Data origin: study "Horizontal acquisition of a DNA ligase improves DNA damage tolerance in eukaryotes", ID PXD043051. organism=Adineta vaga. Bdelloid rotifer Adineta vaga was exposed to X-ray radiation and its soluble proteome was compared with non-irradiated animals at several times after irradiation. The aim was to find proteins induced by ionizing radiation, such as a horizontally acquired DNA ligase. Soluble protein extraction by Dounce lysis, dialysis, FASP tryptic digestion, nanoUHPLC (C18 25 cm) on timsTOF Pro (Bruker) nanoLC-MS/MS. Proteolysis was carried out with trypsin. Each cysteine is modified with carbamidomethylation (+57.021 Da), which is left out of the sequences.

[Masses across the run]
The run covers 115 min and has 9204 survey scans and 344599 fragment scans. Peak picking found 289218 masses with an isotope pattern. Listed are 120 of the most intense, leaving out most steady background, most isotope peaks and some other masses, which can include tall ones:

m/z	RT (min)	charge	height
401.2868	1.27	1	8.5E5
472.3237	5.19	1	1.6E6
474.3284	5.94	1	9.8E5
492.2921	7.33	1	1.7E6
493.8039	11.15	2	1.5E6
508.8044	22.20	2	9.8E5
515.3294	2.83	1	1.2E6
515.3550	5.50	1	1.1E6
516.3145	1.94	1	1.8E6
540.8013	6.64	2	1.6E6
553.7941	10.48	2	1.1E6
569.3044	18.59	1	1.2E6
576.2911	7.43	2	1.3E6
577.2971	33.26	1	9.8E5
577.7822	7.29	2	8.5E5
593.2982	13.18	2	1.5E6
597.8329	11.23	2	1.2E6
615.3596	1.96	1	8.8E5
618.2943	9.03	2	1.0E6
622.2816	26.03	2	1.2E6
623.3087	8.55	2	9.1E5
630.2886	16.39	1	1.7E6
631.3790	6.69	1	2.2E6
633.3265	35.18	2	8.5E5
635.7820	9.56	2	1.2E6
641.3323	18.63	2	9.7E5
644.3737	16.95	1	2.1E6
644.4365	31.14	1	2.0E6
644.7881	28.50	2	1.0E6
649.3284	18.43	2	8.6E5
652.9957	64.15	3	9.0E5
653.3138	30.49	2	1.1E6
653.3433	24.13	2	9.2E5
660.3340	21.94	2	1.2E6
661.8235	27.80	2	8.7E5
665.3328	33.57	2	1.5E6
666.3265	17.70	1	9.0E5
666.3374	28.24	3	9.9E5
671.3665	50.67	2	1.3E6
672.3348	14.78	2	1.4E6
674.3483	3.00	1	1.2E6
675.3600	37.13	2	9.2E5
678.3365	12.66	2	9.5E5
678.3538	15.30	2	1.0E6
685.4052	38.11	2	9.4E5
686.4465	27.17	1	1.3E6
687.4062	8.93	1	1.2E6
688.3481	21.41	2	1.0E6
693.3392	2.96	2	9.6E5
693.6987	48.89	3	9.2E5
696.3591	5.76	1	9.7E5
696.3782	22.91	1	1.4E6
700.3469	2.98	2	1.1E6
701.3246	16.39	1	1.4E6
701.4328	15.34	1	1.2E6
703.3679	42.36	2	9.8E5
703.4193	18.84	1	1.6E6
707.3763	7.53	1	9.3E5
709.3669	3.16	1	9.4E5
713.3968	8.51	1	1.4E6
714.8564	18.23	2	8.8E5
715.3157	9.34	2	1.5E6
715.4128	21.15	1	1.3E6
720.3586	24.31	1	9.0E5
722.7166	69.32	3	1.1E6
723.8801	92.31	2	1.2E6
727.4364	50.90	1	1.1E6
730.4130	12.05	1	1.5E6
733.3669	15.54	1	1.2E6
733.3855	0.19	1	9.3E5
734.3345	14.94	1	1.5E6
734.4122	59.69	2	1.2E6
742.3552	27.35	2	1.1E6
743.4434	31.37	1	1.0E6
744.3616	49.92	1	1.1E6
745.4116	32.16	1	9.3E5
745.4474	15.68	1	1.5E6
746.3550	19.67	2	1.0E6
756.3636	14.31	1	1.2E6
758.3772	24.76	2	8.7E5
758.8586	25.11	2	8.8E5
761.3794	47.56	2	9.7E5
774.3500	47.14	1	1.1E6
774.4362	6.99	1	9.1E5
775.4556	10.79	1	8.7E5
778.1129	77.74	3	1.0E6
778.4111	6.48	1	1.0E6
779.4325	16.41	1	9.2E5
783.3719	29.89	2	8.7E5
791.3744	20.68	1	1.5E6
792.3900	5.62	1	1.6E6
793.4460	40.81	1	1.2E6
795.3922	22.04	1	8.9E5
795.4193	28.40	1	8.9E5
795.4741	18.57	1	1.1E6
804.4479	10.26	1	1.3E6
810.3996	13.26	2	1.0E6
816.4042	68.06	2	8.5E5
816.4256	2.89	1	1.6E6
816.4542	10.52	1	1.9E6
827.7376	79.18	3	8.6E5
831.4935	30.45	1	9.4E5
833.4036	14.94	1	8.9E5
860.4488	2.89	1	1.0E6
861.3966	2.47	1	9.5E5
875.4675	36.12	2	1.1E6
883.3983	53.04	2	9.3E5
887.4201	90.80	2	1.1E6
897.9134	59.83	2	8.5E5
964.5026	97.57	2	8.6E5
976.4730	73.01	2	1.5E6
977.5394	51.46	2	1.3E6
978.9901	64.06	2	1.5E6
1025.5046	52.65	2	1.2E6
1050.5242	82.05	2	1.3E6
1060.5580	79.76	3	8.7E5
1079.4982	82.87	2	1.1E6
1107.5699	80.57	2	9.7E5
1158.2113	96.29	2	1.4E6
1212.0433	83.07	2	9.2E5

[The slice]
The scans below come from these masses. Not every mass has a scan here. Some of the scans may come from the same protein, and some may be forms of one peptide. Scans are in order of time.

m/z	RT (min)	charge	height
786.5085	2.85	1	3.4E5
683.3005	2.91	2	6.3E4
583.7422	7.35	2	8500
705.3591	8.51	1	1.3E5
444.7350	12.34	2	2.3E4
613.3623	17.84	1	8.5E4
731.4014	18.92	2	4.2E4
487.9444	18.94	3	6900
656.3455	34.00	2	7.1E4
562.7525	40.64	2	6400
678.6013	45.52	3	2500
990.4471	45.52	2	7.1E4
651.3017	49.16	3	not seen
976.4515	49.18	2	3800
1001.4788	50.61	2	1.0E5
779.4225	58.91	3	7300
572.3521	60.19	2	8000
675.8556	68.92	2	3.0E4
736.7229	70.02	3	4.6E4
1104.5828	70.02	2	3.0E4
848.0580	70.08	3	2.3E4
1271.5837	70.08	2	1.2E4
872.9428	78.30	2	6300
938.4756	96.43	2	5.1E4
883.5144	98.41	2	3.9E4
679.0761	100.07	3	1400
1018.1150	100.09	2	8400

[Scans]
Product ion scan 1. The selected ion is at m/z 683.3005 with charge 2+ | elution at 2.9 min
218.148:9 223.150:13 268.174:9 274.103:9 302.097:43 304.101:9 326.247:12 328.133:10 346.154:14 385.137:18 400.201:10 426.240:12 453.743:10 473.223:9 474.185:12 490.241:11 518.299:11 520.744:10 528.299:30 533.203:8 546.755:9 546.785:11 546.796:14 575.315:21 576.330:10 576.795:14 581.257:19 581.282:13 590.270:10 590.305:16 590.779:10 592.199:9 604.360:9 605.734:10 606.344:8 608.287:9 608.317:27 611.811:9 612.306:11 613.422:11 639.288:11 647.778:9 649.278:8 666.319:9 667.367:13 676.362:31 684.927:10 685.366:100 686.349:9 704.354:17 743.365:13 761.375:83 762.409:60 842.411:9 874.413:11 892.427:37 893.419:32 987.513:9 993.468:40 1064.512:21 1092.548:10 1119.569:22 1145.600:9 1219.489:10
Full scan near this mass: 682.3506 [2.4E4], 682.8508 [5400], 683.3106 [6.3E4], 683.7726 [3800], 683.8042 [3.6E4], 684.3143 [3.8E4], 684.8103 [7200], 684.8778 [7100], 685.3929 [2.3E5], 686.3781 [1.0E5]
Explained peaks:
m/z 218.148: y2
m/z 518.299: y5
m/z 575.315: y6
m/z 704.354: y7
m/z 761.375: y8
m/z 892.427: y9
m/z 993.468: y10
m/z 1064.512: y11
m/z 590.270: y12 2+
m/z 647.778: y13 2+
m/z 302.097: b3
m/z 474.185: b5
m/z 1219.489: b13
m/z 686.349: y7-H2O
m/z 743.365: y8-H2O
m/z 874.413: y9-H2O
m/z 581.257: y12-H2O 2+
m/z 274.103: a3
Candidate peptides:
1) ADDATMGEGGDKAK (confident, 99%)
From: Uncharacterized protein (XAT740_LOCUS3321, A0A813T2R2, Adineta ricciae)

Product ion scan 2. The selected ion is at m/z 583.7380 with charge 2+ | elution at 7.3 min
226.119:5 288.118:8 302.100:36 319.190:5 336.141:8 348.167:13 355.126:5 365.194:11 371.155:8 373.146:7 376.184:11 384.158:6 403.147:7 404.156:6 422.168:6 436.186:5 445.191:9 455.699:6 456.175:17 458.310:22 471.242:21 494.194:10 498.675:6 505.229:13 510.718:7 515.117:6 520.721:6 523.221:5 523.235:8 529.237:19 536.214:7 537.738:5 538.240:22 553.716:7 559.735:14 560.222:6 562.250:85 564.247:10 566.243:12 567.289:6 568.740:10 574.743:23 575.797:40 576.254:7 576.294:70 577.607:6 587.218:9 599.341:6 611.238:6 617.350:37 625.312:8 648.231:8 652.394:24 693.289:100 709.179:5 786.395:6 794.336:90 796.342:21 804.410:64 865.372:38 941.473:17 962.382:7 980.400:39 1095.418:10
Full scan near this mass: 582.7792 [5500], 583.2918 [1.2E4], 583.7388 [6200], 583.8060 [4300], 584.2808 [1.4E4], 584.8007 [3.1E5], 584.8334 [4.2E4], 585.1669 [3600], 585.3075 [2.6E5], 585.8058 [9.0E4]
Against scan 1, the neutral mass is about 199.12 Da lighter. Recurring here: that scan's b3. Shifted by that mass: scan 1's y6 to 376.184 (y4 here), y7 to 505.229 (y5 here), y8 to 562.250 (y6 here), y9 to 693.289 (y7 here), y10 to 794.336 (y8 here).
Explained peaks:
m/z 376.184: y4
m/z 505.229: y5
m/z 562.250: y6
m/z 693.289: y7
m/z 794.336: y8
m/z 865.372: y9
m/z 980.400: y10
m/z 1095.418: y11
m/z 302.100: b3
m/z 962.382: y10-H2O
m/z 355.126: b4-H2O
m/z 456.175: b5-H2O
m/z 587.218: b6-H2O
m/z 288.118: int. DAT
m/z 403.147: int. DDAT
Candidate peptides:
1) ADDATMGEGGDK (confident, 99%)
From: Uncharacterized protein (XAT740_LOCUS3321, A0A813T2R2, Adineta ricciae)

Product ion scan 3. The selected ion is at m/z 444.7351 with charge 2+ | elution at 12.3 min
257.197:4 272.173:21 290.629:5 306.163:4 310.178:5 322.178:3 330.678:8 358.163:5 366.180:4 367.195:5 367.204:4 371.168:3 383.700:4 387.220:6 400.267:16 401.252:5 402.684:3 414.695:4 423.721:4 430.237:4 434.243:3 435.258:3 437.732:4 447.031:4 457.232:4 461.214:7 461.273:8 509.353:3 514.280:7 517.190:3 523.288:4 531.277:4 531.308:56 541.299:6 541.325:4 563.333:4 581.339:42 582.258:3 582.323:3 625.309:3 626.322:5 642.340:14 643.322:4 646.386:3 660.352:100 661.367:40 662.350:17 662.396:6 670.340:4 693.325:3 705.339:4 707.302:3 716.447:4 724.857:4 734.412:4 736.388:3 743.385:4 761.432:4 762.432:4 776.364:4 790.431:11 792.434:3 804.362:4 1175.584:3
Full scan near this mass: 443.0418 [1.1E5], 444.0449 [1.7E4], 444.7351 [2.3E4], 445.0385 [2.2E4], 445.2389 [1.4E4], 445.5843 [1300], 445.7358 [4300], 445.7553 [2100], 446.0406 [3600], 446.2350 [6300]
Explained peaks:
m/z 272.173: y2
m/z 400.267: y3
m/z 531.308: y4
m/z 660.352: y5
m/z 330.678: y5 2+
m/z 387.220: y6 2+
m/z 358.163: b3
m/z 514.280: y4-NH3
m/z 642.340: y5-H2O
m/z 643.322: y5-NH3
Candidate peptides:
1) DLEMKPR (fairly confident, 85%)
From: Uncharacterized protein (XAT740_LOCUS3321, A0A813T2R2, Adineta ricciae)

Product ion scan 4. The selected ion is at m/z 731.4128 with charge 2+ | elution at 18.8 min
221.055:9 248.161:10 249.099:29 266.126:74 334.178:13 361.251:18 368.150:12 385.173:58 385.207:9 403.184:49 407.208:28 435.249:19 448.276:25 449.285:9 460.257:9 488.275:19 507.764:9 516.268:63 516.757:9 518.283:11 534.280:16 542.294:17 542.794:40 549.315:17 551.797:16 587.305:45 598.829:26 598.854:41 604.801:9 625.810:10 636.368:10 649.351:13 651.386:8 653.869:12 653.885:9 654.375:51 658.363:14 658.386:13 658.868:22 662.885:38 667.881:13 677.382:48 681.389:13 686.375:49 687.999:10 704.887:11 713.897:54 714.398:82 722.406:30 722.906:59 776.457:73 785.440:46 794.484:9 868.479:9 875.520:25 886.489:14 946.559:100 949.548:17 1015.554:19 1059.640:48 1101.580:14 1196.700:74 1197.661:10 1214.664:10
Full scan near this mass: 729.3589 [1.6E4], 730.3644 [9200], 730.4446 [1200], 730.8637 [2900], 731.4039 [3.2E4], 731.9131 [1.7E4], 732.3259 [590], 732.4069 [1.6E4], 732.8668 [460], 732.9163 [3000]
Explained peaks:
m/z 248.161: y2
m/z 448.276: y4
m/z 677.382: y6
m/z 776.457: y7
m/z 875.520: y8
m/z 946.559: y9
m/z 1059.640: y10
m/z 1196.700: y11
m/z 598.854: y11 2+
m/z 662.885: y12 2+
m/z 266.126: b2
m/z 403.184: b3
m/z 516.268: b4
m/z 587.305: b5
m/z 686.375: b6
m/z 785.440: b7
m/z 886.489: b8
m/z 1101.580: b10
m/z 1214.664: b11
m/z 658.363: b12 2+
m/z 654.375: y12-NH3 2+
m/z 249.099: b2-NH3
m/z 385.173: b3-H2O
m/z 868.479: b8-H2O
m/z 542.294: b10-H2O 2+
m/z 598.829: b11-H2O 2+
m/z 649.351: b12-H2O 2+
m/z 488.275: a4
m/z 722.406: precursor-H2O 2+
m/z 722.906: precursor-NH3 2+
m/z 658.868: b12 2+ M+1
Candidate peptides:
1) HQHIAVVTQSITK (confident, 99%)
From: Uncharacterized protein (XAT740_LOCUS3321, A0A813T2R2, Adineta ricciae)

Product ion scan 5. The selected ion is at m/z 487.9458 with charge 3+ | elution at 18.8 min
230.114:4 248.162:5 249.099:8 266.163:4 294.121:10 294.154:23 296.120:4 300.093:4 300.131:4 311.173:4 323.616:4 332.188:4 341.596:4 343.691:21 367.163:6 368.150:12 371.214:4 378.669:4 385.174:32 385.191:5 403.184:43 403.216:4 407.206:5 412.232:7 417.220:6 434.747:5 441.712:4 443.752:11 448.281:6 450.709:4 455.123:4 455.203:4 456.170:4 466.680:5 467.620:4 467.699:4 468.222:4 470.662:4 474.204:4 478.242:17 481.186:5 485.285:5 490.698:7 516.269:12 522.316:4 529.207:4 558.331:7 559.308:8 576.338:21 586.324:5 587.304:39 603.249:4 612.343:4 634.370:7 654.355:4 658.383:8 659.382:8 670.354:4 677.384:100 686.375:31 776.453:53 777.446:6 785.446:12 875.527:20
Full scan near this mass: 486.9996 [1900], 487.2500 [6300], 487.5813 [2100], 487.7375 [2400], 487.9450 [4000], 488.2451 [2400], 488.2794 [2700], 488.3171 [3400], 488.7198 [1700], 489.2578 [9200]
Same neutral mass as scan 4, in a different charge state and at about the same time. Shared peaks include that scan's b5, b6, b7, y2, y4, y6, y7 and y8.
Explained peaks:
m/z 248.162: y2
m/z 448.281: y4
m/z 576.338: y5
m/z 677.384: y6
m/z 776.453: y7
m/z 875.527: y8
m/z 403.184: b3
m/z 516.269: b4
m/z 587.304: b5
m/z 294.154: b5 2+
m/z 686.375: b6
m/z 343.691: b6 2+
m/z 785.446: b7
m/z 443.752: b8 2+
m/z 558.331: y5-H2O
m/z 559.308: y5-NH3
m/z 659.382: y6-H2O
m/z 249.099: b2-NH3
m/z 385.174: b3-H2O
m/z 434.747: b8-H2O 2+
m/z 658.383: a6
m/z 230.114: int. TQ
Candidate peptides:
1) HQHIAVVTQSITK (confident, 99%)
From: Uncharacterized protein (XAT740_LOCUS3321, A0A813T2R2, Adineta ricciae)

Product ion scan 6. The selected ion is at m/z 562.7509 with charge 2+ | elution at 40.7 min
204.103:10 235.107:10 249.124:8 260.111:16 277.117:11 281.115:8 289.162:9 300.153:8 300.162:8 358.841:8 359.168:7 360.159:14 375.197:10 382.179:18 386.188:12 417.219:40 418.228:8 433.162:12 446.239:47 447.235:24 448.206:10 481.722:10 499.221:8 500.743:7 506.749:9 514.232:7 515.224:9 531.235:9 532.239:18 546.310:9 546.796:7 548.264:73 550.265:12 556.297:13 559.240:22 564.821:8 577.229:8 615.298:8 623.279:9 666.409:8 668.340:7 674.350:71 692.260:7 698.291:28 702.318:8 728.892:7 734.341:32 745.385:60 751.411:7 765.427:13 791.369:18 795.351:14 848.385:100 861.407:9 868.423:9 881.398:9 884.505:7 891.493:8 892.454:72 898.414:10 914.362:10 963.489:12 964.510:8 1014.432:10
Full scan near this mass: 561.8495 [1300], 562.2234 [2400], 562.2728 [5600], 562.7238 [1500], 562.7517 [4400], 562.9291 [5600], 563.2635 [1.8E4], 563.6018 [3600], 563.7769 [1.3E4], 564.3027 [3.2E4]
Explained peaks:
m/z 289.162: y2
m/z 417.219: y3
m/z 548.264: y4
m/z 734.341: y5
m/z 791.369: y6
m/z 848.385: y7
m/z 277.117: b2
m/z 577.229: b5
m/z 531.235: y4-NH3
m/z 559.240: b5-H2O
m/z 249.124: a2
Candidate peptides:
1) EFGGWMQNR (confident, 99%)
From: Uncharacterized protein (XAT740_LOCUS3321, A0A813T2R2, Adineta ricciae)

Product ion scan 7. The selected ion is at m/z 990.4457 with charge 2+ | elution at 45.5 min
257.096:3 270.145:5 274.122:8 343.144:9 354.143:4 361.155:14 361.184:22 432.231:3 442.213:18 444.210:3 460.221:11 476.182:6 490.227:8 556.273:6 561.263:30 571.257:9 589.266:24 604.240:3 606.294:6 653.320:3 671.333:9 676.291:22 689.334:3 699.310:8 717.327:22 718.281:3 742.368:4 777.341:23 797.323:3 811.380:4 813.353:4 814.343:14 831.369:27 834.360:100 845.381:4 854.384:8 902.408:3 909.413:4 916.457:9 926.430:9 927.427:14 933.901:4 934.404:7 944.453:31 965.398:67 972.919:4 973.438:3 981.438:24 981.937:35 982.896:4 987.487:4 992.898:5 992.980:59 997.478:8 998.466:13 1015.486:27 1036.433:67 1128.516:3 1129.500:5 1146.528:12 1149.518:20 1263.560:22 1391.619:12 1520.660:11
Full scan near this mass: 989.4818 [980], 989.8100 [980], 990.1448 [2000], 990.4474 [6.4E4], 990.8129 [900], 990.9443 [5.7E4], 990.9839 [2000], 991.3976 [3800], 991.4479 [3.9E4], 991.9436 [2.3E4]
Explained peaks:
m/z 361.184: y3
m/z 490.227: y4
m/z 561.263: y5
m/z 676.291: y6
m/z 777.341: y7
m/z 834.360: y8
m/z 965.398: y9
m/z 1036.433: y10
m/z 1149.518: y11
m/z 1263.560: y12
m/z 1391.619: y13
m/z 1520.660: y14
m/z 933.901: y17 2+
m/z 274.122: b2
m/z 361.155: b3
m/z 460.221: b4
m/z 589.266: b5
m/z 717.327: b6
m/z 831.369: b7
m/z 944.453: b8
m/z 1015.486: b9
m/z 1146.528: b10
m/z 845.381: y16-NH3 2+
m/z 343.144: b3-H2O
m/z 442.213: b4-H2O
m/z 571.257: b5-H2O
m/z 699.310: b6-H2O
m/z 813.353: b7-H2O
m/z 814.343: b7-NH3
m/z 926.430: b8-H2O
m/z 927.427: b8-NH3
m/z 997.478: b9-H2O
m/z 998.466: b9-NH3
m/z 1128.516: b10-H2O
m/z 1129.500: b10-NH3
m/z 432.231: a4
m/z 916.457: a8
m/z 987.487: a9
m/z 981.438: precursor-H2O 2+
m/z 981.937: precursor-NH3 2+
m/z 444.210: int. SVEQ
m/z 476.182: int. CSVE
m/z 934.404: y17 2+ M+1
Candidate peptides:
1) LCSVEQNLAMGTDAEGER (confident, 99%)
From: Uncharacterized protein (XAT740_LOCUS3321, A0A813T2R2, Adineta ricciae)

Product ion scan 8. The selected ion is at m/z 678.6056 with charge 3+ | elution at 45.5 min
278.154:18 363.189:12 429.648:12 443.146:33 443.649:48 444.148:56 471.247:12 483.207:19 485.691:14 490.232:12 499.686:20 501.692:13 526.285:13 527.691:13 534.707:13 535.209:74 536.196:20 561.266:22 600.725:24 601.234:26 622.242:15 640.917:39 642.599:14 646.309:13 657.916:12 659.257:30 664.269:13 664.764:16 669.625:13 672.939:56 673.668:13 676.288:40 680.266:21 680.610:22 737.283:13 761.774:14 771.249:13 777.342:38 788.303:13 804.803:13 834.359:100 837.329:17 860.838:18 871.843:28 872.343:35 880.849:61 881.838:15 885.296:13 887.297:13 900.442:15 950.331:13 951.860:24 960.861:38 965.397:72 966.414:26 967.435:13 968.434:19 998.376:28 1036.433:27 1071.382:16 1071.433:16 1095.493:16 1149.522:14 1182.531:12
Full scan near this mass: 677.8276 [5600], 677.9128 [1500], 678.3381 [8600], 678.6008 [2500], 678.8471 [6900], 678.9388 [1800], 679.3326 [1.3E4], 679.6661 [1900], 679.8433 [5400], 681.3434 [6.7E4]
Explained peaks:
m/z 490.232: y4
m/z 561.266: y5
m/z 676.288: y6
m/z 777.342: y7
m/z 834.359: y8
m/z 837.329: y15 2+
m/z 880.849: y16 2+
m/z 960.861: y17 2+
m/z 640.917: y17 3+
m/z 659.257: y6-NH3
m/z 871.843: y16-H2O 2+
m/z 872.343: y16-NH3 2+
m/z 951.860: y17-H2O 2+
m/z 672.939: precursor-NH3 3+
Candidate peptides:
1) LCSVEQNLAM(ox)GTDAEGER plus a calcium ion in place of two protons (+37.947 Da), site not determined (tentative, 40%)
From: Uncharacterized protein (XAT740_LOCUS3321, A0A813T2R2, Adineta ricciae), if the peptide is right

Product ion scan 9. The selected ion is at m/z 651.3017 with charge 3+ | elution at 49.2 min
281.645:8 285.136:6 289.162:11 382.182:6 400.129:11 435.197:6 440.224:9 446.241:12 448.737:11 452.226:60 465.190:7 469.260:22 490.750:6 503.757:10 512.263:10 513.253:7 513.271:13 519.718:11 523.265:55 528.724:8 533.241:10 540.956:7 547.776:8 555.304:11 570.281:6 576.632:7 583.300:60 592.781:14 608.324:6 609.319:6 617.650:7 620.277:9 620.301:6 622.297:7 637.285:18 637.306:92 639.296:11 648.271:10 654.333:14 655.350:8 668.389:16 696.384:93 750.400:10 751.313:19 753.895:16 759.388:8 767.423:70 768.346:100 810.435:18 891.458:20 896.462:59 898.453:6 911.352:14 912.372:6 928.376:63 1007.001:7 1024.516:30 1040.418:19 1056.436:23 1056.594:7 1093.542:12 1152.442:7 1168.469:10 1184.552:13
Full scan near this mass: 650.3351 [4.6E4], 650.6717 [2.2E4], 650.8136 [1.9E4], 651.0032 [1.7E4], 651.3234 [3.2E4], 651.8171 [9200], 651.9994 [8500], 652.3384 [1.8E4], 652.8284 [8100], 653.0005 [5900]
Explained peaks:
m/z 289.162: y2
m/z 452.226: y3
m/z 523.265: y4
m/z 637.306: y5
m/z 768.346: y6
m/z 928.376: y7
m/z 1056.436: y8
m/z 528.724: y8 2+
m/z 469.260: b4
m/z 583.300: b5
m/z 696.384: b6
m/z 767.423: b7
m/z 896.462: b8
m/z 448.737: b8 2+
m/z 1024.516: b9
m/z 1184.552: b10
m/z 592.781: b10 2+
m/z 435.197: y3-NH3
m/z 620.277: y5-NH3
m/z 751.313: y6-NH3
m/z 911.352: y7-NH3
m/z 750.400: b7-NH3
m/z 440.224: b8-NH3 2+
m/z 503.757: b9-H2O 2+
m/z 555.304: a5
m/z 668.389: a6
m/z 285.136: int. HF
m/z 446.241: int. FNIA
m/z 512.263: int. LHFN
Candidate peptides:
1) ALHFNIAEQCMNAYNR (confident, 99%)
From: Uncharacterized protein (XAT740_LOCUS3321, A0A813T2R2, Adineta ricciae)

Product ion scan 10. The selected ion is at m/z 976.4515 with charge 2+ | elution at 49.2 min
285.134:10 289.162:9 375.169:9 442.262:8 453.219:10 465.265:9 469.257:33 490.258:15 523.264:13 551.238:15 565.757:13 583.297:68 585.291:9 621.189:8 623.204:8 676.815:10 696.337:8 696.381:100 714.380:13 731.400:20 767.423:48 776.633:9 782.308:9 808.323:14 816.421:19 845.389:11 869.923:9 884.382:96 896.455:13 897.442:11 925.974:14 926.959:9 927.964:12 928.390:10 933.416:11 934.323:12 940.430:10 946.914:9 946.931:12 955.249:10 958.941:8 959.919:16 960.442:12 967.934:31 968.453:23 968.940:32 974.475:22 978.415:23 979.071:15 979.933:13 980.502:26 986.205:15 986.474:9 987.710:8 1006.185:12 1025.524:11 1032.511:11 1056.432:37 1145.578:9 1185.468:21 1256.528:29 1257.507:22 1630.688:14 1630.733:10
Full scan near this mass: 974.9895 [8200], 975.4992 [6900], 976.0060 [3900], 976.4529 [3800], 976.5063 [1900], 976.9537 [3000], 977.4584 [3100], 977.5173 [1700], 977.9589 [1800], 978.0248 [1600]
The same neutral mass as scan 9, in a different charge state and at about the same time. Shared peaks include that scan's b5, b6, b7, b8, y2, y4, y7 and y8.
Explained peaks:
m/z 289.162: y2
m/z 523.264: y4
m/z 928.390: y7
m/z 1056.432: y8
m/z 1185.468: y9
m/z 1256.528: y10
m/z 1630.688: y13
m/z 884.382: y14 2+
m/z 469.257: b4
m/z 583.297: b5
m/z 696.381: b6
m/z 767.423: b7
m/z 896.455: b8
m/z 967.934: precursor-NH3 2+
m/z 285.134: int. HF
Candidate peptides:
1) ALHFNIAEQCMNAYNR (confident, 99%)
From: Uncharacterized protein (XAT740_LOCUS3321, A0A813T2R2, Adineta ricciae)

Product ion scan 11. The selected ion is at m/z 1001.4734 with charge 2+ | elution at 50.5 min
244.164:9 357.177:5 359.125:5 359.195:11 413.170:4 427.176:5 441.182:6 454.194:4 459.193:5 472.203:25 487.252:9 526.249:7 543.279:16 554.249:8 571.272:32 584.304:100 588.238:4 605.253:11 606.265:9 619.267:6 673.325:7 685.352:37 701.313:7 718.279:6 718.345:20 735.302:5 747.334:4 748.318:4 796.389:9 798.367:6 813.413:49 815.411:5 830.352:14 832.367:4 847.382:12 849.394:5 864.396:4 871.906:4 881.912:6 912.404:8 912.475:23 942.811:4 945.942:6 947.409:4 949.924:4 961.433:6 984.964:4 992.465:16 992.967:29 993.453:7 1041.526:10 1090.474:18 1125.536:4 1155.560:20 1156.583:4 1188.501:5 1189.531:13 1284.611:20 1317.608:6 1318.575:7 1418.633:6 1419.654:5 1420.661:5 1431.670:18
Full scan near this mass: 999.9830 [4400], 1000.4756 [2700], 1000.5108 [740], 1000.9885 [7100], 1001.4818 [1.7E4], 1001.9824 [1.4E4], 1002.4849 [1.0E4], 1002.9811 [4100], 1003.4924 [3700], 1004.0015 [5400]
Explained peaks:
m/z 244.164: y2
m/z 359.195: y3
m/z 487.252: y5
m/z 584.304: y6
m/z 685.352: y7
m/z 813.413: y8
m/z 912.475: y9
m/z 1041.526: y10
m/z 1155.560: y11
m/z 1284.611: y12
m/z 1431.670: y13
m/z 357.177: b3
m/z 472.203: b4
m/z 571.272: b5
m/z 718.345: b6
m/z 847.382: b7
m/z 961.433: b8
m/z 1090.474: b9
m/z 1189.531: b10
m/z 1317.608: b11
m/z 1418.633: b12
m/z 796.389: y8-NH3
m/z 871.906: y16-NH3 2+
m/z 454.194: b4-H2O
m/z 554.249: b5-NH3
m/z 701.313: b6-NH3
m/z 830.352: b7-NH3
m/z 543.279: a5
m/z 992.465: precursor-H2O 2+
m/z 992.967: precursor-NH3 2+
Candidate peptides:
1) IENDVFENEVQTPGADPK (confident, 99%)
From: Uncharacterized protein (XAT740_LOCUS3321, A0A813T2R2, Adineta ricciae)

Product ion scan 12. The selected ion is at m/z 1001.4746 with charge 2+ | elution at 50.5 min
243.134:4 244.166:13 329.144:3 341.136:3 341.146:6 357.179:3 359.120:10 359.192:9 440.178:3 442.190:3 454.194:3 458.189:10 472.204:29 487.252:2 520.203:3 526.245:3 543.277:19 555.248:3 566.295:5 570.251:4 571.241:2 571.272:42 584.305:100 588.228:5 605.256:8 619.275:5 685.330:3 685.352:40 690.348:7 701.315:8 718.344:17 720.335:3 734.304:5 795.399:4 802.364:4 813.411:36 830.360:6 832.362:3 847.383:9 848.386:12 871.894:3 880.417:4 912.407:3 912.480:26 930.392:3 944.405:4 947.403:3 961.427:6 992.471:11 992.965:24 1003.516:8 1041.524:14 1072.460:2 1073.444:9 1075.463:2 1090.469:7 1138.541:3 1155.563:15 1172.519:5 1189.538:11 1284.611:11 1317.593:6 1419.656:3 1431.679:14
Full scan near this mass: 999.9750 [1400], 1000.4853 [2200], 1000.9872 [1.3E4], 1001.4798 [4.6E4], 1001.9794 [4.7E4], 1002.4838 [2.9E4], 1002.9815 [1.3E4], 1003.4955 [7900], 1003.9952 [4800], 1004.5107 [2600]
Same precursor as scan 11 and at about the same time. Shared peaks include scan 11's y6, y7, y8, y9, y10, y11, y12 and y13.
Explained peaks:
m/z 244.166: y2
m/z 359.192: y3
m/z 487.252: y5
m/z 584.305: y6
m/z 685.352: y7
m/z 813.411: y8
m/z 912.480: y9
m/z 1041.524: y10
m/z 1155.563: y11
m/z 1284.611: y12
m/z 1431.679: y13
m/z 880.417: y16 2+
m/z 243.134: b2
m/z 357.179: b3
m/z 472.204: b4
m/z 571.272: b5
m/z 718.344: b6
m/z 847.383: b7
m/z 961.427: b8
m/z 1090.469: b9
m/z 1189.538: b10
m/z 1317.593: b11
m/z 566.295: y6-H2O
m/z 795.399: y8-H2O
m/z 1138.541: y11-NH3
m/z 871.894: y16-NH3 2+
m/z 454.194: b4-H2O
m/z 701.315: b6-NH3
m/z 830.360: b7-NH3
m/z 944.405: b8-NH3
m/z 1072.460: b9-H2O
m/z 1073.444: b9-NH3
m/z 1172.519: b10-NH3
m/z 543.277: a5
m/z 690.348: a6
m/z 992.471: precursor-H2O 2+
m/z 992.965: precursor-NH3 2+
m/z 329.144: int. NDV
m/z 341.146: int. PGAD
m/z 359.120: int. END
m/z 458.189: int. ENDV
m/z 520.203: int. FENE
Candidate peptides:
1) IENDVFENEVQTPGADPK (confident, 99%)
From: Uncharacterized protein (XAT740_LOCUS3321, A0A813T2R2, Adineta ricciae)

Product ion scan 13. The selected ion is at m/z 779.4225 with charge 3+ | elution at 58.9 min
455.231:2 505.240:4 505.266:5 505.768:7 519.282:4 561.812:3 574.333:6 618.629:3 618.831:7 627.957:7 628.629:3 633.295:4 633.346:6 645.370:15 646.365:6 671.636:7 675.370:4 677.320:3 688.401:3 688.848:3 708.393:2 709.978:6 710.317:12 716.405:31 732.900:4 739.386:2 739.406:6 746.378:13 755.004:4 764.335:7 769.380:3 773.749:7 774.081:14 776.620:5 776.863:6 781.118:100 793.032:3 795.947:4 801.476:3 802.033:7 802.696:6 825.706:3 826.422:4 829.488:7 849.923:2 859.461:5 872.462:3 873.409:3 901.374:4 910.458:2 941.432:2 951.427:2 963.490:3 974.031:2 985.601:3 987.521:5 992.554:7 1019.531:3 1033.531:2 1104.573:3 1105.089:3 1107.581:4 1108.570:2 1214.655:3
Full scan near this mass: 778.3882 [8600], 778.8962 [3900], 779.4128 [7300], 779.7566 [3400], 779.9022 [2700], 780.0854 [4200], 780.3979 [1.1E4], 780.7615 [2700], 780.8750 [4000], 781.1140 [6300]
Explained peaks:
m/z 505.240: y4
m/z 633.295: y5
m/z 746.378: y6
m/z 859.461: y7
m/z 987.521: y8
m/z 1214.655: y10
m/z 732.900: y12 2+
m/z 1019.531: y17 2+
m/z 1104.573: y19 2+
m/z 872.462: b8
m/z 505.266: b9 2+
m/z 561.812: b10 2+
m/z 618.831: b11 2+
m/z 675.370: b12 2+
m/z 739.406: b13 2+
m/z 795.947: b14 2+
m/z 974.031: b17 2+
m/z 910.458: y15-H2O 2+
m/z 773.749: precursor-NH3 3+
m/z 505.768: b9 2+ M+1
m/z 774.081: precursor-NH3 3+ M+1
Candidate peptides:
1) KAVISNMQHLNLQIIQDQSR (confident, 99%)
From: Uncharacterized protein (XAT740_LOCUS3321, A0A813T2R2, Adineta ricciae)

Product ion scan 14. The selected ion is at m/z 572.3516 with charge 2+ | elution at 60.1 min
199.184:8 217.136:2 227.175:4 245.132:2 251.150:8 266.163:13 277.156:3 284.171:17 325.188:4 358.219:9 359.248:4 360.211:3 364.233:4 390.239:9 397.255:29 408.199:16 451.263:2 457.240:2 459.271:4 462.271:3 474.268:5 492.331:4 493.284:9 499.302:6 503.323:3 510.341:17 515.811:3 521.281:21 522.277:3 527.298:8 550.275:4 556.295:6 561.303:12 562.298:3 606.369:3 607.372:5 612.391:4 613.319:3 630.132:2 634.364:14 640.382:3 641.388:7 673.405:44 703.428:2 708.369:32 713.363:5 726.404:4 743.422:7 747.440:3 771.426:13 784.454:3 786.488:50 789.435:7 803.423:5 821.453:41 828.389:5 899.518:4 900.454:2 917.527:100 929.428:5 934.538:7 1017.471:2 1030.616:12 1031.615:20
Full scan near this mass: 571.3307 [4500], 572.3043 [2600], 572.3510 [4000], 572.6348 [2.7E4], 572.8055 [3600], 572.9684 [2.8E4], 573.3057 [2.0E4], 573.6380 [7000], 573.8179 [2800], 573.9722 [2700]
Explained peaks:
m/z 284.171: y2
m/z 397.255: y3
m/z 510.341: y4
m/z 673.405: y5
m/z 786.488: y6
m/z 917.527: y7
m/z 459.271: y7 2+
m/z 1030.616: y8
m/z 515.811: y8 2+
m/z 227.175: b2
m/z 358.219: b3
m/z 634.364: b5
m/z 747.440: b6
m/z 499.302: b8 2+
m/z 266.163: y2-H2O
m/z 492.331: y4-H2O
m/z 199.184: a2
m/z 606.369: a5
m/z 217.136: int. IM-CO
m/z 245.132: int. IM
m/z 251.150: int. LH
m/z 277.156: int. LY
m/z 364.233: int. ILH
m/z 390.239: int. LYI
m/z 408.199: int. MLY
m/z 503.323: int. LYIL
m/z 521.281: int. IMLY
m/z 527.298: int. YILH
Candidate peptides:
1) IIMLYILHK (confident, 99%)
From: Uncharacterized protein (XAT740_LOCUS3321, A0A813T2R2, Adineta ricciae)

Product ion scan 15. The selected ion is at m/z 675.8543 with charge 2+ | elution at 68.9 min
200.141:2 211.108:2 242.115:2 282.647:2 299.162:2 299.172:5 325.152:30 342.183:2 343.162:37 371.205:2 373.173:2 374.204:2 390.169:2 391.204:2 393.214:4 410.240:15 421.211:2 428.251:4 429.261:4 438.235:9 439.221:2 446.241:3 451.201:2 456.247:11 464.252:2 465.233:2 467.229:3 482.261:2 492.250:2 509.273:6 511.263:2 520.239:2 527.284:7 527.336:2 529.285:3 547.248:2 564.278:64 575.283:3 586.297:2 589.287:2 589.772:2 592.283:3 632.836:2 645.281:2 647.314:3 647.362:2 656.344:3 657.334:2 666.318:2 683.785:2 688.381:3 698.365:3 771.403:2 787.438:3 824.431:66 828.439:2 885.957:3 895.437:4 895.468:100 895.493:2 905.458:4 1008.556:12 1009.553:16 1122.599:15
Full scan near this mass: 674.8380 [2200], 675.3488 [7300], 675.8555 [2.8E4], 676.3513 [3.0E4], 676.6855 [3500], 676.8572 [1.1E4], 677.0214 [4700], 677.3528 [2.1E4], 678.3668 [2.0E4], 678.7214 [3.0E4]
Explained peaks:
m/z 467.229: y3
m/z 564.278: y4
m/z 824.431: y6
m/z 895.468: y7
m/z 1008.556: y8
m/z 1122.599: y9
m/z 343.162: b3
m/z 456.247: b4
m/z 527.284: b5
m/z 787.438: b7
m/z 547.248: y4-NH3
m/z 211.108: b2-H2O
m/z 325.152: b3-H2O
m/z 438.235: b4-H2O
m/z 439.221: b4-NH3
m/z 509.273: b5-H2O
m/z 656.344: b6-H2O
m/z 657.334: b6-NH3
m/z 428.251: a4
m/z 299.172: int. NIA
m/z 390.169: int. PYE
m/z 446.241: int. NIAF
Candidate peptides:
1) EVNIAFLPYER (confident, 99%)
From: Uncharacterized protein (XAT740_LOCUS3321, A0A813T2R2, Adineta ricciae)

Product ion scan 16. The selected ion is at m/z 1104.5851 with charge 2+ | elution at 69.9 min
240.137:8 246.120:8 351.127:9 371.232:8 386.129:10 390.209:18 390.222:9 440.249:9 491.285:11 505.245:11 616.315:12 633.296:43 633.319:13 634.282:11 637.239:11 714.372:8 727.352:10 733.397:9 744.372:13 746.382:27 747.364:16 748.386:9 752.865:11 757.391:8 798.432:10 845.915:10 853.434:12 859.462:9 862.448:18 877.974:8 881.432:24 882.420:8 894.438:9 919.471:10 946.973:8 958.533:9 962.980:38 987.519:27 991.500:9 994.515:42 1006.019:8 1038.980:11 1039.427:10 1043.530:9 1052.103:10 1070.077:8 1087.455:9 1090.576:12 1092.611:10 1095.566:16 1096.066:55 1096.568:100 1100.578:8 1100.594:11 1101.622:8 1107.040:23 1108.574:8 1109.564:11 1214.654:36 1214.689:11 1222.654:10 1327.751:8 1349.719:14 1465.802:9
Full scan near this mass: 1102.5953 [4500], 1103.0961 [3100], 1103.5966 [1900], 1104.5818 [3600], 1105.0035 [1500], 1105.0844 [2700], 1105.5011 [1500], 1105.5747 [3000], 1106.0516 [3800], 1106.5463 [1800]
Against scan 13, the neutral mass is about 128.09 Da lighter. Shared peaks include scan 13's y4, y5, y6, y7, y8 and y10. Moved by the same mass: that scan's b8 to 744.372 (b7 here).
Explained peaks:
m/z 390.209: y3
m/z 505.245: y4
m/z 633.296: y5
m/z 746.382: y6
m/z 859.462: y7
m/z 987.519: y8
m/z 1100.594: y9
m/z 1214.654: y10
m/z 1327.751: y11
m/z 862.448: y14 2+
m/z 919.471: y15 2+
m/z 962.980: y16 2+
m/z 371.232: b4
m/z 616.315: b6
m/z 744.372: b7
m/z 881.432: b8
m/z 994.515: b9
m/z 1108.574: b10
m/z 1349.719: b12
m/z 853.434: y14-H2O 2+
m/z 727.352: b7-NH3
m/z 1095.566: precursor-H2O 2+
m/z 1096.066: precursor-NH3 2+
m/z 1096.568: precursor-NH3 2+ M+1
Candidate peptides:
1) AVISNMQHLNLQIIQDQSR (confident, 99%)
From: Uncharacterized protein (XAT740_LOCUS3321, A0A813T2R2, Adineta ricciae)

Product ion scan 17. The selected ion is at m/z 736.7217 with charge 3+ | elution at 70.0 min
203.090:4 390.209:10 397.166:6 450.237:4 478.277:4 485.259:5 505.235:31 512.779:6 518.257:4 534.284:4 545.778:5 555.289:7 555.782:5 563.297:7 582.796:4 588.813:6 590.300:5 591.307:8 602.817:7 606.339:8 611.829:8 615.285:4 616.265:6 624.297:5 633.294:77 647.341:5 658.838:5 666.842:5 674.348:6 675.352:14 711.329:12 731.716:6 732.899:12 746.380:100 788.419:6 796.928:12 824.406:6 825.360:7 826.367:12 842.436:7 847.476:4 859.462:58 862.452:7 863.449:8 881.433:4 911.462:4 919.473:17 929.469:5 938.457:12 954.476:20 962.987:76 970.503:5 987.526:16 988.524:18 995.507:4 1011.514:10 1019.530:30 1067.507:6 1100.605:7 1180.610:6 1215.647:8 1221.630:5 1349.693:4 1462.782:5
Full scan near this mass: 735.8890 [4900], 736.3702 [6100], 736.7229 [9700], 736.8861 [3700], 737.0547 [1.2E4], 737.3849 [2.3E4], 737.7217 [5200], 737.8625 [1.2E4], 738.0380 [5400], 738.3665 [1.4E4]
Same neutral mass as scan 16, at another charge and at about the same time. The peaks in common include scan 16's y5, y6, y7, y8, y9, y14 2+, y15 2+ and y16 2+.
Explained peaks:
m/z 390.209: y3
m/z 505.235: y4
m/z 633.294: y5
m/z 746.380: y6
m/z 859.462: y7
m/z 987.526: y8
m/z 1100.605: y9
m/z 732.899: y12 2+
m/z 796.928: y13 2+
m/z 862.452: y14 2+
m/z 919.473: y15 2+
m/z 962.987: y16 2+
m/z 1019.530: y17 2+
m/z 881.433: b8
m/z 1221.630: b11
m/z 1349.693: b12
m/z 675.352: b12 2+
m/z 1462.782: b13
m/z 615.285: y5-H2O
m/z 616.265: y5-NH3
m/z 842.436: y7-NH3
m/z 970.503: y8-NH3
m/z 485.259: y8-H2O 2+
m/z 788.419: y13-NH3 2+
m/z 954.476: y16-NH3 2+
m/z 545.778: b10-H2O 2+
m/z 602.817: b11-NH3 2+
m/z 666.842: b12-NH3 2+
m/z 397.166: int. MQH
m/z 478.277: int. HLNL
m/z 988.524: y8 M+1
Candidate peptides:
1) AVISNMQHLNLQIIQDQSR (confident, 99%)
From: Uncharacterized protein (XAT740_LOCUS3321, A0A813T2R2, Adineta ricciae)

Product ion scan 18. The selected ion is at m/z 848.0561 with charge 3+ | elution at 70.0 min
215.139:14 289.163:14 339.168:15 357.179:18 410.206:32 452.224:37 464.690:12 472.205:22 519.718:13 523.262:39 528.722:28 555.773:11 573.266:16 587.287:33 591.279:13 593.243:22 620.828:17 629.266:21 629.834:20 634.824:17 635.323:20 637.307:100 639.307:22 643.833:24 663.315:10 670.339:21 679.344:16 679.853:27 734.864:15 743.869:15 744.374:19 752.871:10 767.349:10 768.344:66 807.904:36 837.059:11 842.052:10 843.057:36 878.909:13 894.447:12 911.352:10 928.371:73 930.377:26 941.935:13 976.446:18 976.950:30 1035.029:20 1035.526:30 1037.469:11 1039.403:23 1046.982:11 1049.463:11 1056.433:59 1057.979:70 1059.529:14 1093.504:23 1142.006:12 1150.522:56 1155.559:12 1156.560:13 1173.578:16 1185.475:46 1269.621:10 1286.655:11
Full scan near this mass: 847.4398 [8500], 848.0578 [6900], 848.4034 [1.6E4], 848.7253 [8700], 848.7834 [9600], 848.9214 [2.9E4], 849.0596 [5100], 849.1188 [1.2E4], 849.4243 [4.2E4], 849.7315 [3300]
Relative to scan 10, this peptide measures about 590.26 Da heavier. Shared peaks include that scan's y2, y4, y7, y8 and y9. Moved by the same mass: scan 10's b4 to 1059.529 (b9 here), b5 to 1173.578 (b10 here), b6 to 1286.655 (b11 here).
Explained peaks:
m/z 289.163: y2
m/z 452.224: y3
m/z 523.262: y4
m/z 637.307: y5
m/z 768.344: y6
m/z 928.371: y7
m/z 464.690: y7 2+
m/z 1056.433: y8
m/z 528.722: y8 2+
m/z 1185.475: y9
m/z 593.243: y9 2+
m/z 976.446: y16 2+
m/z 1057.979: y17 2+
m/z 1093.504: y18 2+
m/z 1150.522: y19 2+
m/z 767.349: y19 3+
m/z 357.179: b3
m/z 591.279: b5
m/z 1059.529: b9
m/z 1173.578: b10
m/z 587.287: b10 2+
m/z 1286.655: b11
m/z 643.833: b11 2+
m/z 679.344: b12 2+
m/z 743.869: b13 2+
m/z 807.904: b14 2+
m/z 911.352: y7-NH3
m/z 1039.403: y8-NH3
m/z 1049.463: y17-NH3 2+
m/z 1142.006: y19-NH3 2+
m/z 339.168: b3-H2O
m/z 410.206: b4-H2O
m/z 573.266: b5-H2O
m/z 894.447: b8-H2O
m/z 1155.559: b10-H2O
m/z 1156.560: b10-NH3
m/z 1269.621: b11-NH3
m/z 634.824: b11-H2O 2+
m/z 635.323: b11-NH3 2+
m/z 670.339: b12-H2O 2+
m/z 734.864: b13-H2O 2+
m/z 878.909: b15-H2O 2+
m/z 1037.469: b18-NH3 2+
m/z 215.139: a2
m/z 842.052: precursor-H2O 3+
m/z 744.374: b13 2+ M+1
m/z 976.950: y16 2+ M+1
Candidate peptides:
1) ELNAYALHFNIAEQCMNAYNR (confident, 99%)
From: Uncharacterized protein (XAT740_LOCUS3321, A0A813T2R2, Adineta ricciae)

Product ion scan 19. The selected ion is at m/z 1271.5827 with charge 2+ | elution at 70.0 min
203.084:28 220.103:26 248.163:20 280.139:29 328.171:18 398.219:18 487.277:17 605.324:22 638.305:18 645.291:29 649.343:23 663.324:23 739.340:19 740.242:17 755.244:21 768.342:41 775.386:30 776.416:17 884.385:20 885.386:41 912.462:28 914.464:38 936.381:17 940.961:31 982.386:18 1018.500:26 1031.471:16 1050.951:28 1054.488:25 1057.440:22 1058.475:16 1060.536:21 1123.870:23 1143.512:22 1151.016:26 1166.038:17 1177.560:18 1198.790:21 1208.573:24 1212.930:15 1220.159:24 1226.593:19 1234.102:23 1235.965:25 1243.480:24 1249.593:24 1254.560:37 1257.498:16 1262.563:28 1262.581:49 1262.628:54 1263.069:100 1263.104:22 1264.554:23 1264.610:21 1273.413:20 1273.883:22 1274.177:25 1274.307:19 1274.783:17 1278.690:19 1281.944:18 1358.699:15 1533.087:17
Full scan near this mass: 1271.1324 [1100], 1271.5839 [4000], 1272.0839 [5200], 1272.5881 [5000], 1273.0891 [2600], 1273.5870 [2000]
Explained peaks:
m/z 768.342: y6
m/z 884.385: y14 2+
m/z 775.386: b7
m/z 912.462: b8
m/z 645.291: b6-NH3
m/z 1262.581: precursor-H2O 2+
m/z 1263.069: precursor-NH3 2+
Candidate peptides:
1) ELNAYALHFNIAEQCMNAYNR (tentative, 60%)
From: Uncharacterized protein (XAT740_LOCUS3321, A0A813T2R2, Adineta ricciae), if the peptide is right

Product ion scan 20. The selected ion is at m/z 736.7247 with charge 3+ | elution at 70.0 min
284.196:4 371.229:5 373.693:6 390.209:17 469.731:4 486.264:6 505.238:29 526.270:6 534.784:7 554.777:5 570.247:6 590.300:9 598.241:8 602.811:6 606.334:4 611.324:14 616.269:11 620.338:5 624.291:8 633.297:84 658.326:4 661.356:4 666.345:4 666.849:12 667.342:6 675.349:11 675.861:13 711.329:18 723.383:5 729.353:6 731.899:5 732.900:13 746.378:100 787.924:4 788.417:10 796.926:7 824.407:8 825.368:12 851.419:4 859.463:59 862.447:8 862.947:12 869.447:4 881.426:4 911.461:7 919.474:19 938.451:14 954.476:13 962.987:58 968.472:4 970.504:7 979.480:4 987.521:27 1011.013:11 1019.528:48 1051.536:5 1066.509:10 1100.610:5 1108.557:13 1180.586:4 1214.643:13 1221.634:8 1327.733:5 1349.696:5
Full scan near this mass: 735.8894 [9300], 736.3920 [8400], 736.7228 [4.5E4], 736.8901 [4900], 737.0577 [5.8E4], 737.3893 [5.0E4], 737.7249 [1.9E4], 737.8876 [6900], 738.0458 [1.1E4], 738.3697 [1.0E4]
Same neutral mass as scan 16, at another charge and at about the same time. Recurring here: that scan's y7, y8, y9, y10, y11, y14 2+, y15 2+ and y16 2+.
Explained peaks:
m/z 390.209: y3
m/z 505.238: y4
m/z 633.297: y5
m/z 746.378: y6
m/z 373.693: y6 2+
m/z 859.463: y7
m/z 987.521: y8
m/z 1100.610: y9
m/z 1214.643: y10
m/z 1327.733: y11
m/z 732.900: y12 2+
m/z 796.926: y13 2+
m/z 862.447: y14 2+
m/z 919.474: y15 2+
m/z 962.987: y16 2+
m/z 1019.528: y17 2+
m/z 284.196: b3
m/z 371.229: b4
m/z 881.426: b8
m/z 1108.557: b10
m/z 554.777: b10 2+
m/z 1221.634: b11
m/z 611.324: b11 2+
m/z 1349.696: b12
m/z 675.349: b12 2+
m/z 731.899: b13 2+
m/z 616.269: y5-NH3
m/z 729.353: y6-NH3
m/z 970.504: y8-NH3
m/z 787.924: y13-H2O 2+
m/z 788.417: y13-NH3 2+
m/z 954.476: y16-NH3 2+
m/z 1011.013: y17-NH3 2+
m/z 602.811: b11-NH3 2+
m/z 666.345: b12-H2O 2+
m/z 666.849: b12-NH3 2+
m/z 723.383: b13-NH3 2+
m/z 862.947: y14 2+ M+1
Candidate peptides:
1) AVISNMQHLNLQIIQDQSR (confident, 99%)
From: Uncharacterized protein (XAT740_LOCUS3321, A0A813T2R2, Adineta ricciae)

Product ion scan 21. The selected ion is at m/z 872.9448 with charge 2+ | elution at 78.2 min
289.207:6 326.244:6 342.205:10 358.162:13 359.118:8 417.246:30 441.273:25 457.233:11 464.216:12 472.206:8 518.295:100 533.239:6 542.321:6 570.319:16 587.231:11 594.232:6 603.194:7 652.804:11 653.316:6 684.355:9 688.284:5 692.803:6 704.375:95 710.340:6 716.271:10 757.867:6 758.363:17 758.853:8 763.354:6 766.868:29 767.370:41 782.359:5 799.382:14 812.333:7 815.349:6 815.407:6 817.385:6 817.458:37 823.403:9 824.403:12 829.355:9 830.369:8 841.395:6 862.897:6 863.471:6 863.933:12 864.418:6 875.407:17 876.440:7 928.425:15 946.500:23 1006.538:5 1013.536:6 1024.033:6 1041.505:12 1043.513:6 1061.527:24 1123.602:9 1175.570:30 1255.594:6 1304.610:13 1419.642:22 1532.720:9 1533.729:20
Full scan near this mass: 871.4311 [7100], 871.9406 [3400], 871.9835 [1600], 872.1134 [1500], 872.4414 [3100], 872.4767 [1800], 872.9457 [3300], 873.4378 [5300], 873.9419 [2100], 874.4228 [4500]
Explained peaks:
m/z 417.246: y3
m/z 518.295: y4
m/z 704.375: y5
m/z 817.458: y6
m/z 946.500: y7
m/z 1061.527: y8
m/z 1175.570: y9
m/z 1304.610: y10
m/z 652.804: y10 2+
m/z 1419.642: y11
m/z 1532.720: y12
m/z 766.868: y12 2+
m/z 823.403: y13 2+
m/z 326.244: b3
m/z 441.273: b4
m/z 570.319: b5
m/z 684.355: b6
m/z 799.382: b7
m/z 928.425: b8
m/z 1041.505: b9
m/z 1043.513: y8-H2O
m/z 757.867: y12-H2O 2+
m/z 758.363: y12-NH3 2+
m/z 782.359: b7-NH3
m/z 542.321: a5
m/z 863.933: precursor-H2O 2+
m/z 864.418: precursor-NH3 2+
m/z 342.205: int. ILD
m/z 358.162: int. LDE
m/z 359.118: int. DEN
m/z 472.206: int. LDEN
m/z 767.370: y12 2+ M+1
Candidate peptides:
1) VILDENDELWTELR (tentative, 50%)
2) VLLDENDELWTELR (tentative, 50%)
From: Uncharacterized protein (XAT740_LOCUS3321, A0A813T2R2, Adineta ricciae)

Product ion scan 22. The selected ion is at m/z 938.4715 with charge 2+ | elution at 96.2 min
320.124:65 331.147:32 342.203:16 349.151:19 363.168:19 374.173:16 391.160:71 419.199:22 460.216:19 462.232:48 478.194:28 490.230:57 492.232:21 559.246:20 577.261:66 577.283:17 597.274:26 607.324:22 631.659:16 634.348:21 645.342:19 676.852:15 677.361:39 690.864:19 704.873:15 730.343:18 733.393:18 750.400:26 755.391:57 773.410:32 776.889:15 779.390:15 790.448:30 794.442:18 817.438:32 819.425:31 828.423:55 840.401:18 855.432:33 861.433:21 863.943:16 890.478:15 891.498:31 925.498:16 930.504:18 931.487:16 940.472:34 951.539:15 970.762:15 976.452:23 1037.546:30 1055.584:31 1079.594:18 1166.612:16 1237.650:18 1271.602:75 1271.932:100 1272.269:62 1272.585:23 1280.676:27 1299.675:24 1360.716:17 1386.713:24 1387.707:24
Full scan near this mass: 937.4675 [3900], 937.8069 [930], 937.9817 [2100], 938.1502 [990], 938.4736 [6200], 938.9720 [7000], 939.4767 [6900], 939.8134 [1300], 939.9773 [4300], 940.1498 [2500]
Explained peaks:
m/z 349.151: y3
m/z 597.274: y5
m/z 976.452: y8
m/z 1299.675: y11
m/z 1386.713: y12
m/z 320.124: b3
m/z 391.160: b4
m/z 490.230: b5
m/z 577.261: b6
m/z 1037.546: b10
m/z 690.864: b13 2+
m/z 828.423: b15 2+
m/z 863.943: b16 2+
m/z 559.246: b6-H2O
m/z 755.391: b14-H2O 2+
m/z 819.425: b15-H2O 2+
m/z 855.432: b16-NH3 2+
m/z 363.168: a4
m/z 462.232: a5
m/z 1387.707: y12 M+1
Candidate peptides:
1) GFDAVSPLLHELTFQAM (confident, 99%)
From: Uncharacterized protein (XAT740_LOCUS3321, A0A813T2R2, Adineta ricciae)

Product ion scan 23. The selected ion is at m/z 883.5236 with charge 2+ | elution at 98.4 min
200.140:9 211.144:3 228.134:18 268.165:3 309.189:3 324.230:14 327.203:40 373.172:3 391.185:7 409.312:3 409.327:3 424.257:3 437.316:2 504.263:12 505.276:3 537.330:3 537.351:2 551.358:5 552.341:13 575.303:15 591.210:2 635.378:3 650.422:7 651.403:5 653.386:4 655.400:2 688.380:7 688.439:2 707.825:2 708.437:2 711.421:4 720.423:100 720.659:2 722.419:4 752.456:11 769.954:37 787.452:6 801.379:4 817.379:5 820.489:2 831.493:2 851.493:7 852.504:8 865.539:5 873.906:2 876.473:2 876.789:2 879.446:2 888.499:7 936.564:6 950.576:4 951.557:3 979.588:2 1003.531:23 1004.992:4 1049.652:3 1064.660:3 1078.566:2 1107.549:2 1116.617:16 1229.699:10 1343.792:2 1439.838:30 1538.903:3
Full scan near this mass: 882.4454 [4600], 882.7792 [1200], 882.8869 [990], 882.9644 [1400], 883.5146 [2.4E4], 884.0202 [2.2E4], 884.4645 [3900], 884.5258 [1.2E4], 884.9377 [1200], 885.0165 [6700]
Explained peaks:
m/z 391.185: y3
m/z 504.263: y4
m/z 575.303: y5
m/z 688.380: y6
m/z 787.452: y7
m/z 888.499: y8
m/z 1003.531: y9
m/z 1116.617: y10
m/z 1229.699: y11
m/z 1439.838: y13
m/z 720.423: y13 2+
m/z 1538.903: y14
m/z 769.954: y14 2+
m/z 228.134: b2
m/z 327.203: b3
m/z 424.257: b4
m/z 537.330: b5
m/z 650.422: b6
m/z 979.588: b9
m/z 373.172: y3-H2O
m/z 711.421: y13-H2O 2+
m/z 309.189: b3-H2O
m/z 200.140: a2
m/z 211.144: int. PL
m/z 324.230: int. PLL
m/z 552.341: int. PLLLD
m/z 653.386: int. PLLLDT
Candidate peptides:
1) NIVPLLLDTVIAIEDK (confident, 99%)
From: Uncharacterized protein (XAT740_LOCUS3321, A0A813T2R2, Adineta ricciae)
Looks chimeric with: TNDEMLLVYLSSLIR [z=2] - b5 591.210, y6 688.439, b7 817.379, y7 851.493

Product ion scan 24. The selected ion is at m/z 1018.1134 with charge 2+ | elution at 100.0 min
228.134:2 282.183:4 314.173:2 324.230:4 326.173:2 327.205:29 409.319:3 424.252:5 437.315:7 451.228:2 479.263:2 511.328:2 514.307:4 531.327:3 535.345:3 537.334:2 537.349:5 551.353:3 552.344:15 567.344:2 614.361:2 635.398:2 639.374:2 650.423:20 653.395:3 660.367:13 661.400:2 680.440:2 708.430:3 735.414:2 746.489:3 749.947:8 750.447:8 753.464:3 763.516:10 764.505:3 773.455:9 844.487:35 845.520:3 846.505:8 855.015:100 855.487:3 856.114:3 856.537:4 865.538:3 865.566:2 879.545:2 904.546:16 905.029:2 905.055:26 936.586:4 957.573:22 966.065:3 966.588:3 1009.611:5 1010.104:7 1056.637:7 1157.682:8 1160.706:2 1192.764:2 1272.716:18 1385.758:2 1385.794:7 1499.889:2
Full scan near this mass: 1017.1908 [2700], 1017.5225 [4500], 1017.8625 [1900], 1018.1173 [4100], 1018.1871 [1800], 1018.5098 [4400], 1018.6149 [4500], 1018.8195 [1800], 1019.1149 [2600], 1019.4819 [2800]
Compared with scan 23, the neutral mass is about 269.18 Da heavier. Shared peaks include scan 23's b2, b3, b4, b5 and b6. Shifted by that mass: scan 23's y3 to 660.367 (y5 here), y4 to 773.455 (y6 here), y5 to 844.487 (y7 here), y6 to 957.573 (y8 here), y7 to 1056.637 (y9 here).
Explained peaks:
m/z 531.327: y4
m/z 660.367: y5
m/z 773.455: y6
m/z 844.487: y7
m/z 957.573: y8
m/z 1056.637: y9
m/z 1157.682: y10
m/z 1272.716: y11
m/z 1385.794: y12
m/z 749.947: y13 2+
m/z 855.015: y15 2+
m/z 904.546: y16 2+
m/z 228.134: b2
m/z 327.205: b3
m/z 424.252: b4
m/z 537.334: b5
m/z 650.423: b6
m/z 763.516: b7
m/z 514.307: y4-NH3
m/z 846.505: y15-NH3 2+
m/z 746.489: b7-NH3
m/z 1009.611: precursor-NH3 2+
m/z 314.173: int. AIE
m/z 324.230: int. PLL
m/z 437.315: int. PLLL
m/z 750.447: y13 2+ M+1
m/z 905.055: y16 2+ M+1
m/z 1010.104: precursor-NH3 2+ M+1
Candidate peptides:
1) NIVPLLLDTVIAIEDKLR (confident, 99%)
From: Uncharacterized protein (XAT740_LOCUS3321, A0A813T2R2, Adineta ricciae)

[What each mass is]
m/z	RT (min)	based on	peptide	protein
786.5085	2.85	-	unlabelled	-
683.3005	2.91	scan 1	ADDATMGEGGDKAK	Uncharacterized protein (A0A813T2R2)
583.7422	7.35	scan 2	ADDATMGEGGDK	Uncharacterized protein (A0A813T2R2)
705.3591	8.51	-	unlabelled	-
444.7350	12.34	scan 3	DLEMKPR	Uncharacterized protein (A0A813T2R2)
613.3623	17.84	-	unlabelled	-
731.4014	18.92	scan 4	HQHIAVVTQSITK	Uncharacterized protein (A0A813T2R2)
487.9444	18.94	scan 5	HQHIAVVTQSITK	Uncharacterized protein (A0A813T2R2)
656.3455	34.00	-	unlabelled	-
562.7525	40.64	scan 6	EFGGWMQNR	Uncharacterized protein (A0A813T2R2)
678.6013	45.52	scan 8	LCSVEQNLAM(ox)GTDAEGER + a calcium ion in place of two protons (+37.947 Da) (site open) (only a guess)	Uncharacterized protein (A0A813T2R2), if the peptide is right
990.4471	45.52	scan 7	LCSVEQNLAMGTDAEGER	Uncharacterized protein (A0A813T2R2)
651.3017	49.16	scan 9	ALHFNIAEQCMNAYNR	Uncharacterized protein (A0A813T2R2)
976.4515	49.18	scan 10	ALHFNIAEQCMNAYNR	Uncharacterized protein (A0A813T2R2)
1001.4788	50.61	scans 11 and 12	IENDVFENEVQTPGADPK	Uncharacterized protein (A0A813T2R2)
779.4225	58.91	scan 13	KAVISNMQHLNLQIIQDQSR	Uncharacterized protein (A0A813T2R2)
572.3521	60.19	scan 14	IIMLYILHK	Uncharacterized protein (A0A813T2R2)
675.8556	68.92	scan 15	EVNIAFLPYER	Uncharacterized protein (A0A813T2R2)
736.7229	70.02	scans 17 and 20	AVISNMQHLNLQIIQDQSR	Uncharacterized protein (A0A813T2R2)
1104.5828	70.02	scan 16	AVISNMQHLNLQIIQDQSR	Uncharacterized protein (A0A813T2R2)
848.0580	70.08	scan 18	ELNAYALHFNIAEQCMNAYNR	Uncharacterized protein (A0A813T2R2)
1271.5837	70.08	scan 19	ELNAYALHFNIAEQCMNAYNR (uncertain)	Uncharacterized protein (A0A813T2R2), if the peptide is right
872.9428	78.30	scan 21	VILDENDELWTELR (I or L uncertain)	Uncharacterized protein (A0A813T2R2)
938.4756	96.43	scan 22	GFDAVSPLLHELTFQAM	Uncharacterized protein (A0A813T2R2)
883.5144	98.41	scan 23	NIVPLLLDTVIAIEDK	Uncharacterized protein (A0A813T2R2)
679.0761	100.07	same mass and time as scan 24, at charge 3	NIVPLLLDTVIAIEDKLR	Uncharacterized protein (A0A813T2R2)
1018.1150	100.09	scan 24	NIVPLLLDTVIAIEDKLR	Uncharacterized protein (A0A813T2R2)

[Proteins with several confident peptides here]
- Scans 1, 2, 3, 4, 5, 6, 7, 9, 10, 11, 12, 13, 14, 15, 16, 17, 18, 20, 21, 22, 23 and 24: 17 peptides of Uncharacterized protein (XAT740_LOCUS3321, A0A813T2R2, Adineta ricciae). These scans cover residues 138-148, 220-233, 242-258, 265-282, 291-317, 355-375, 381-398, 405-431, 453-472, 564-572 and 627-633 of its 638 residues. Scans 8 and 19 may belong here too.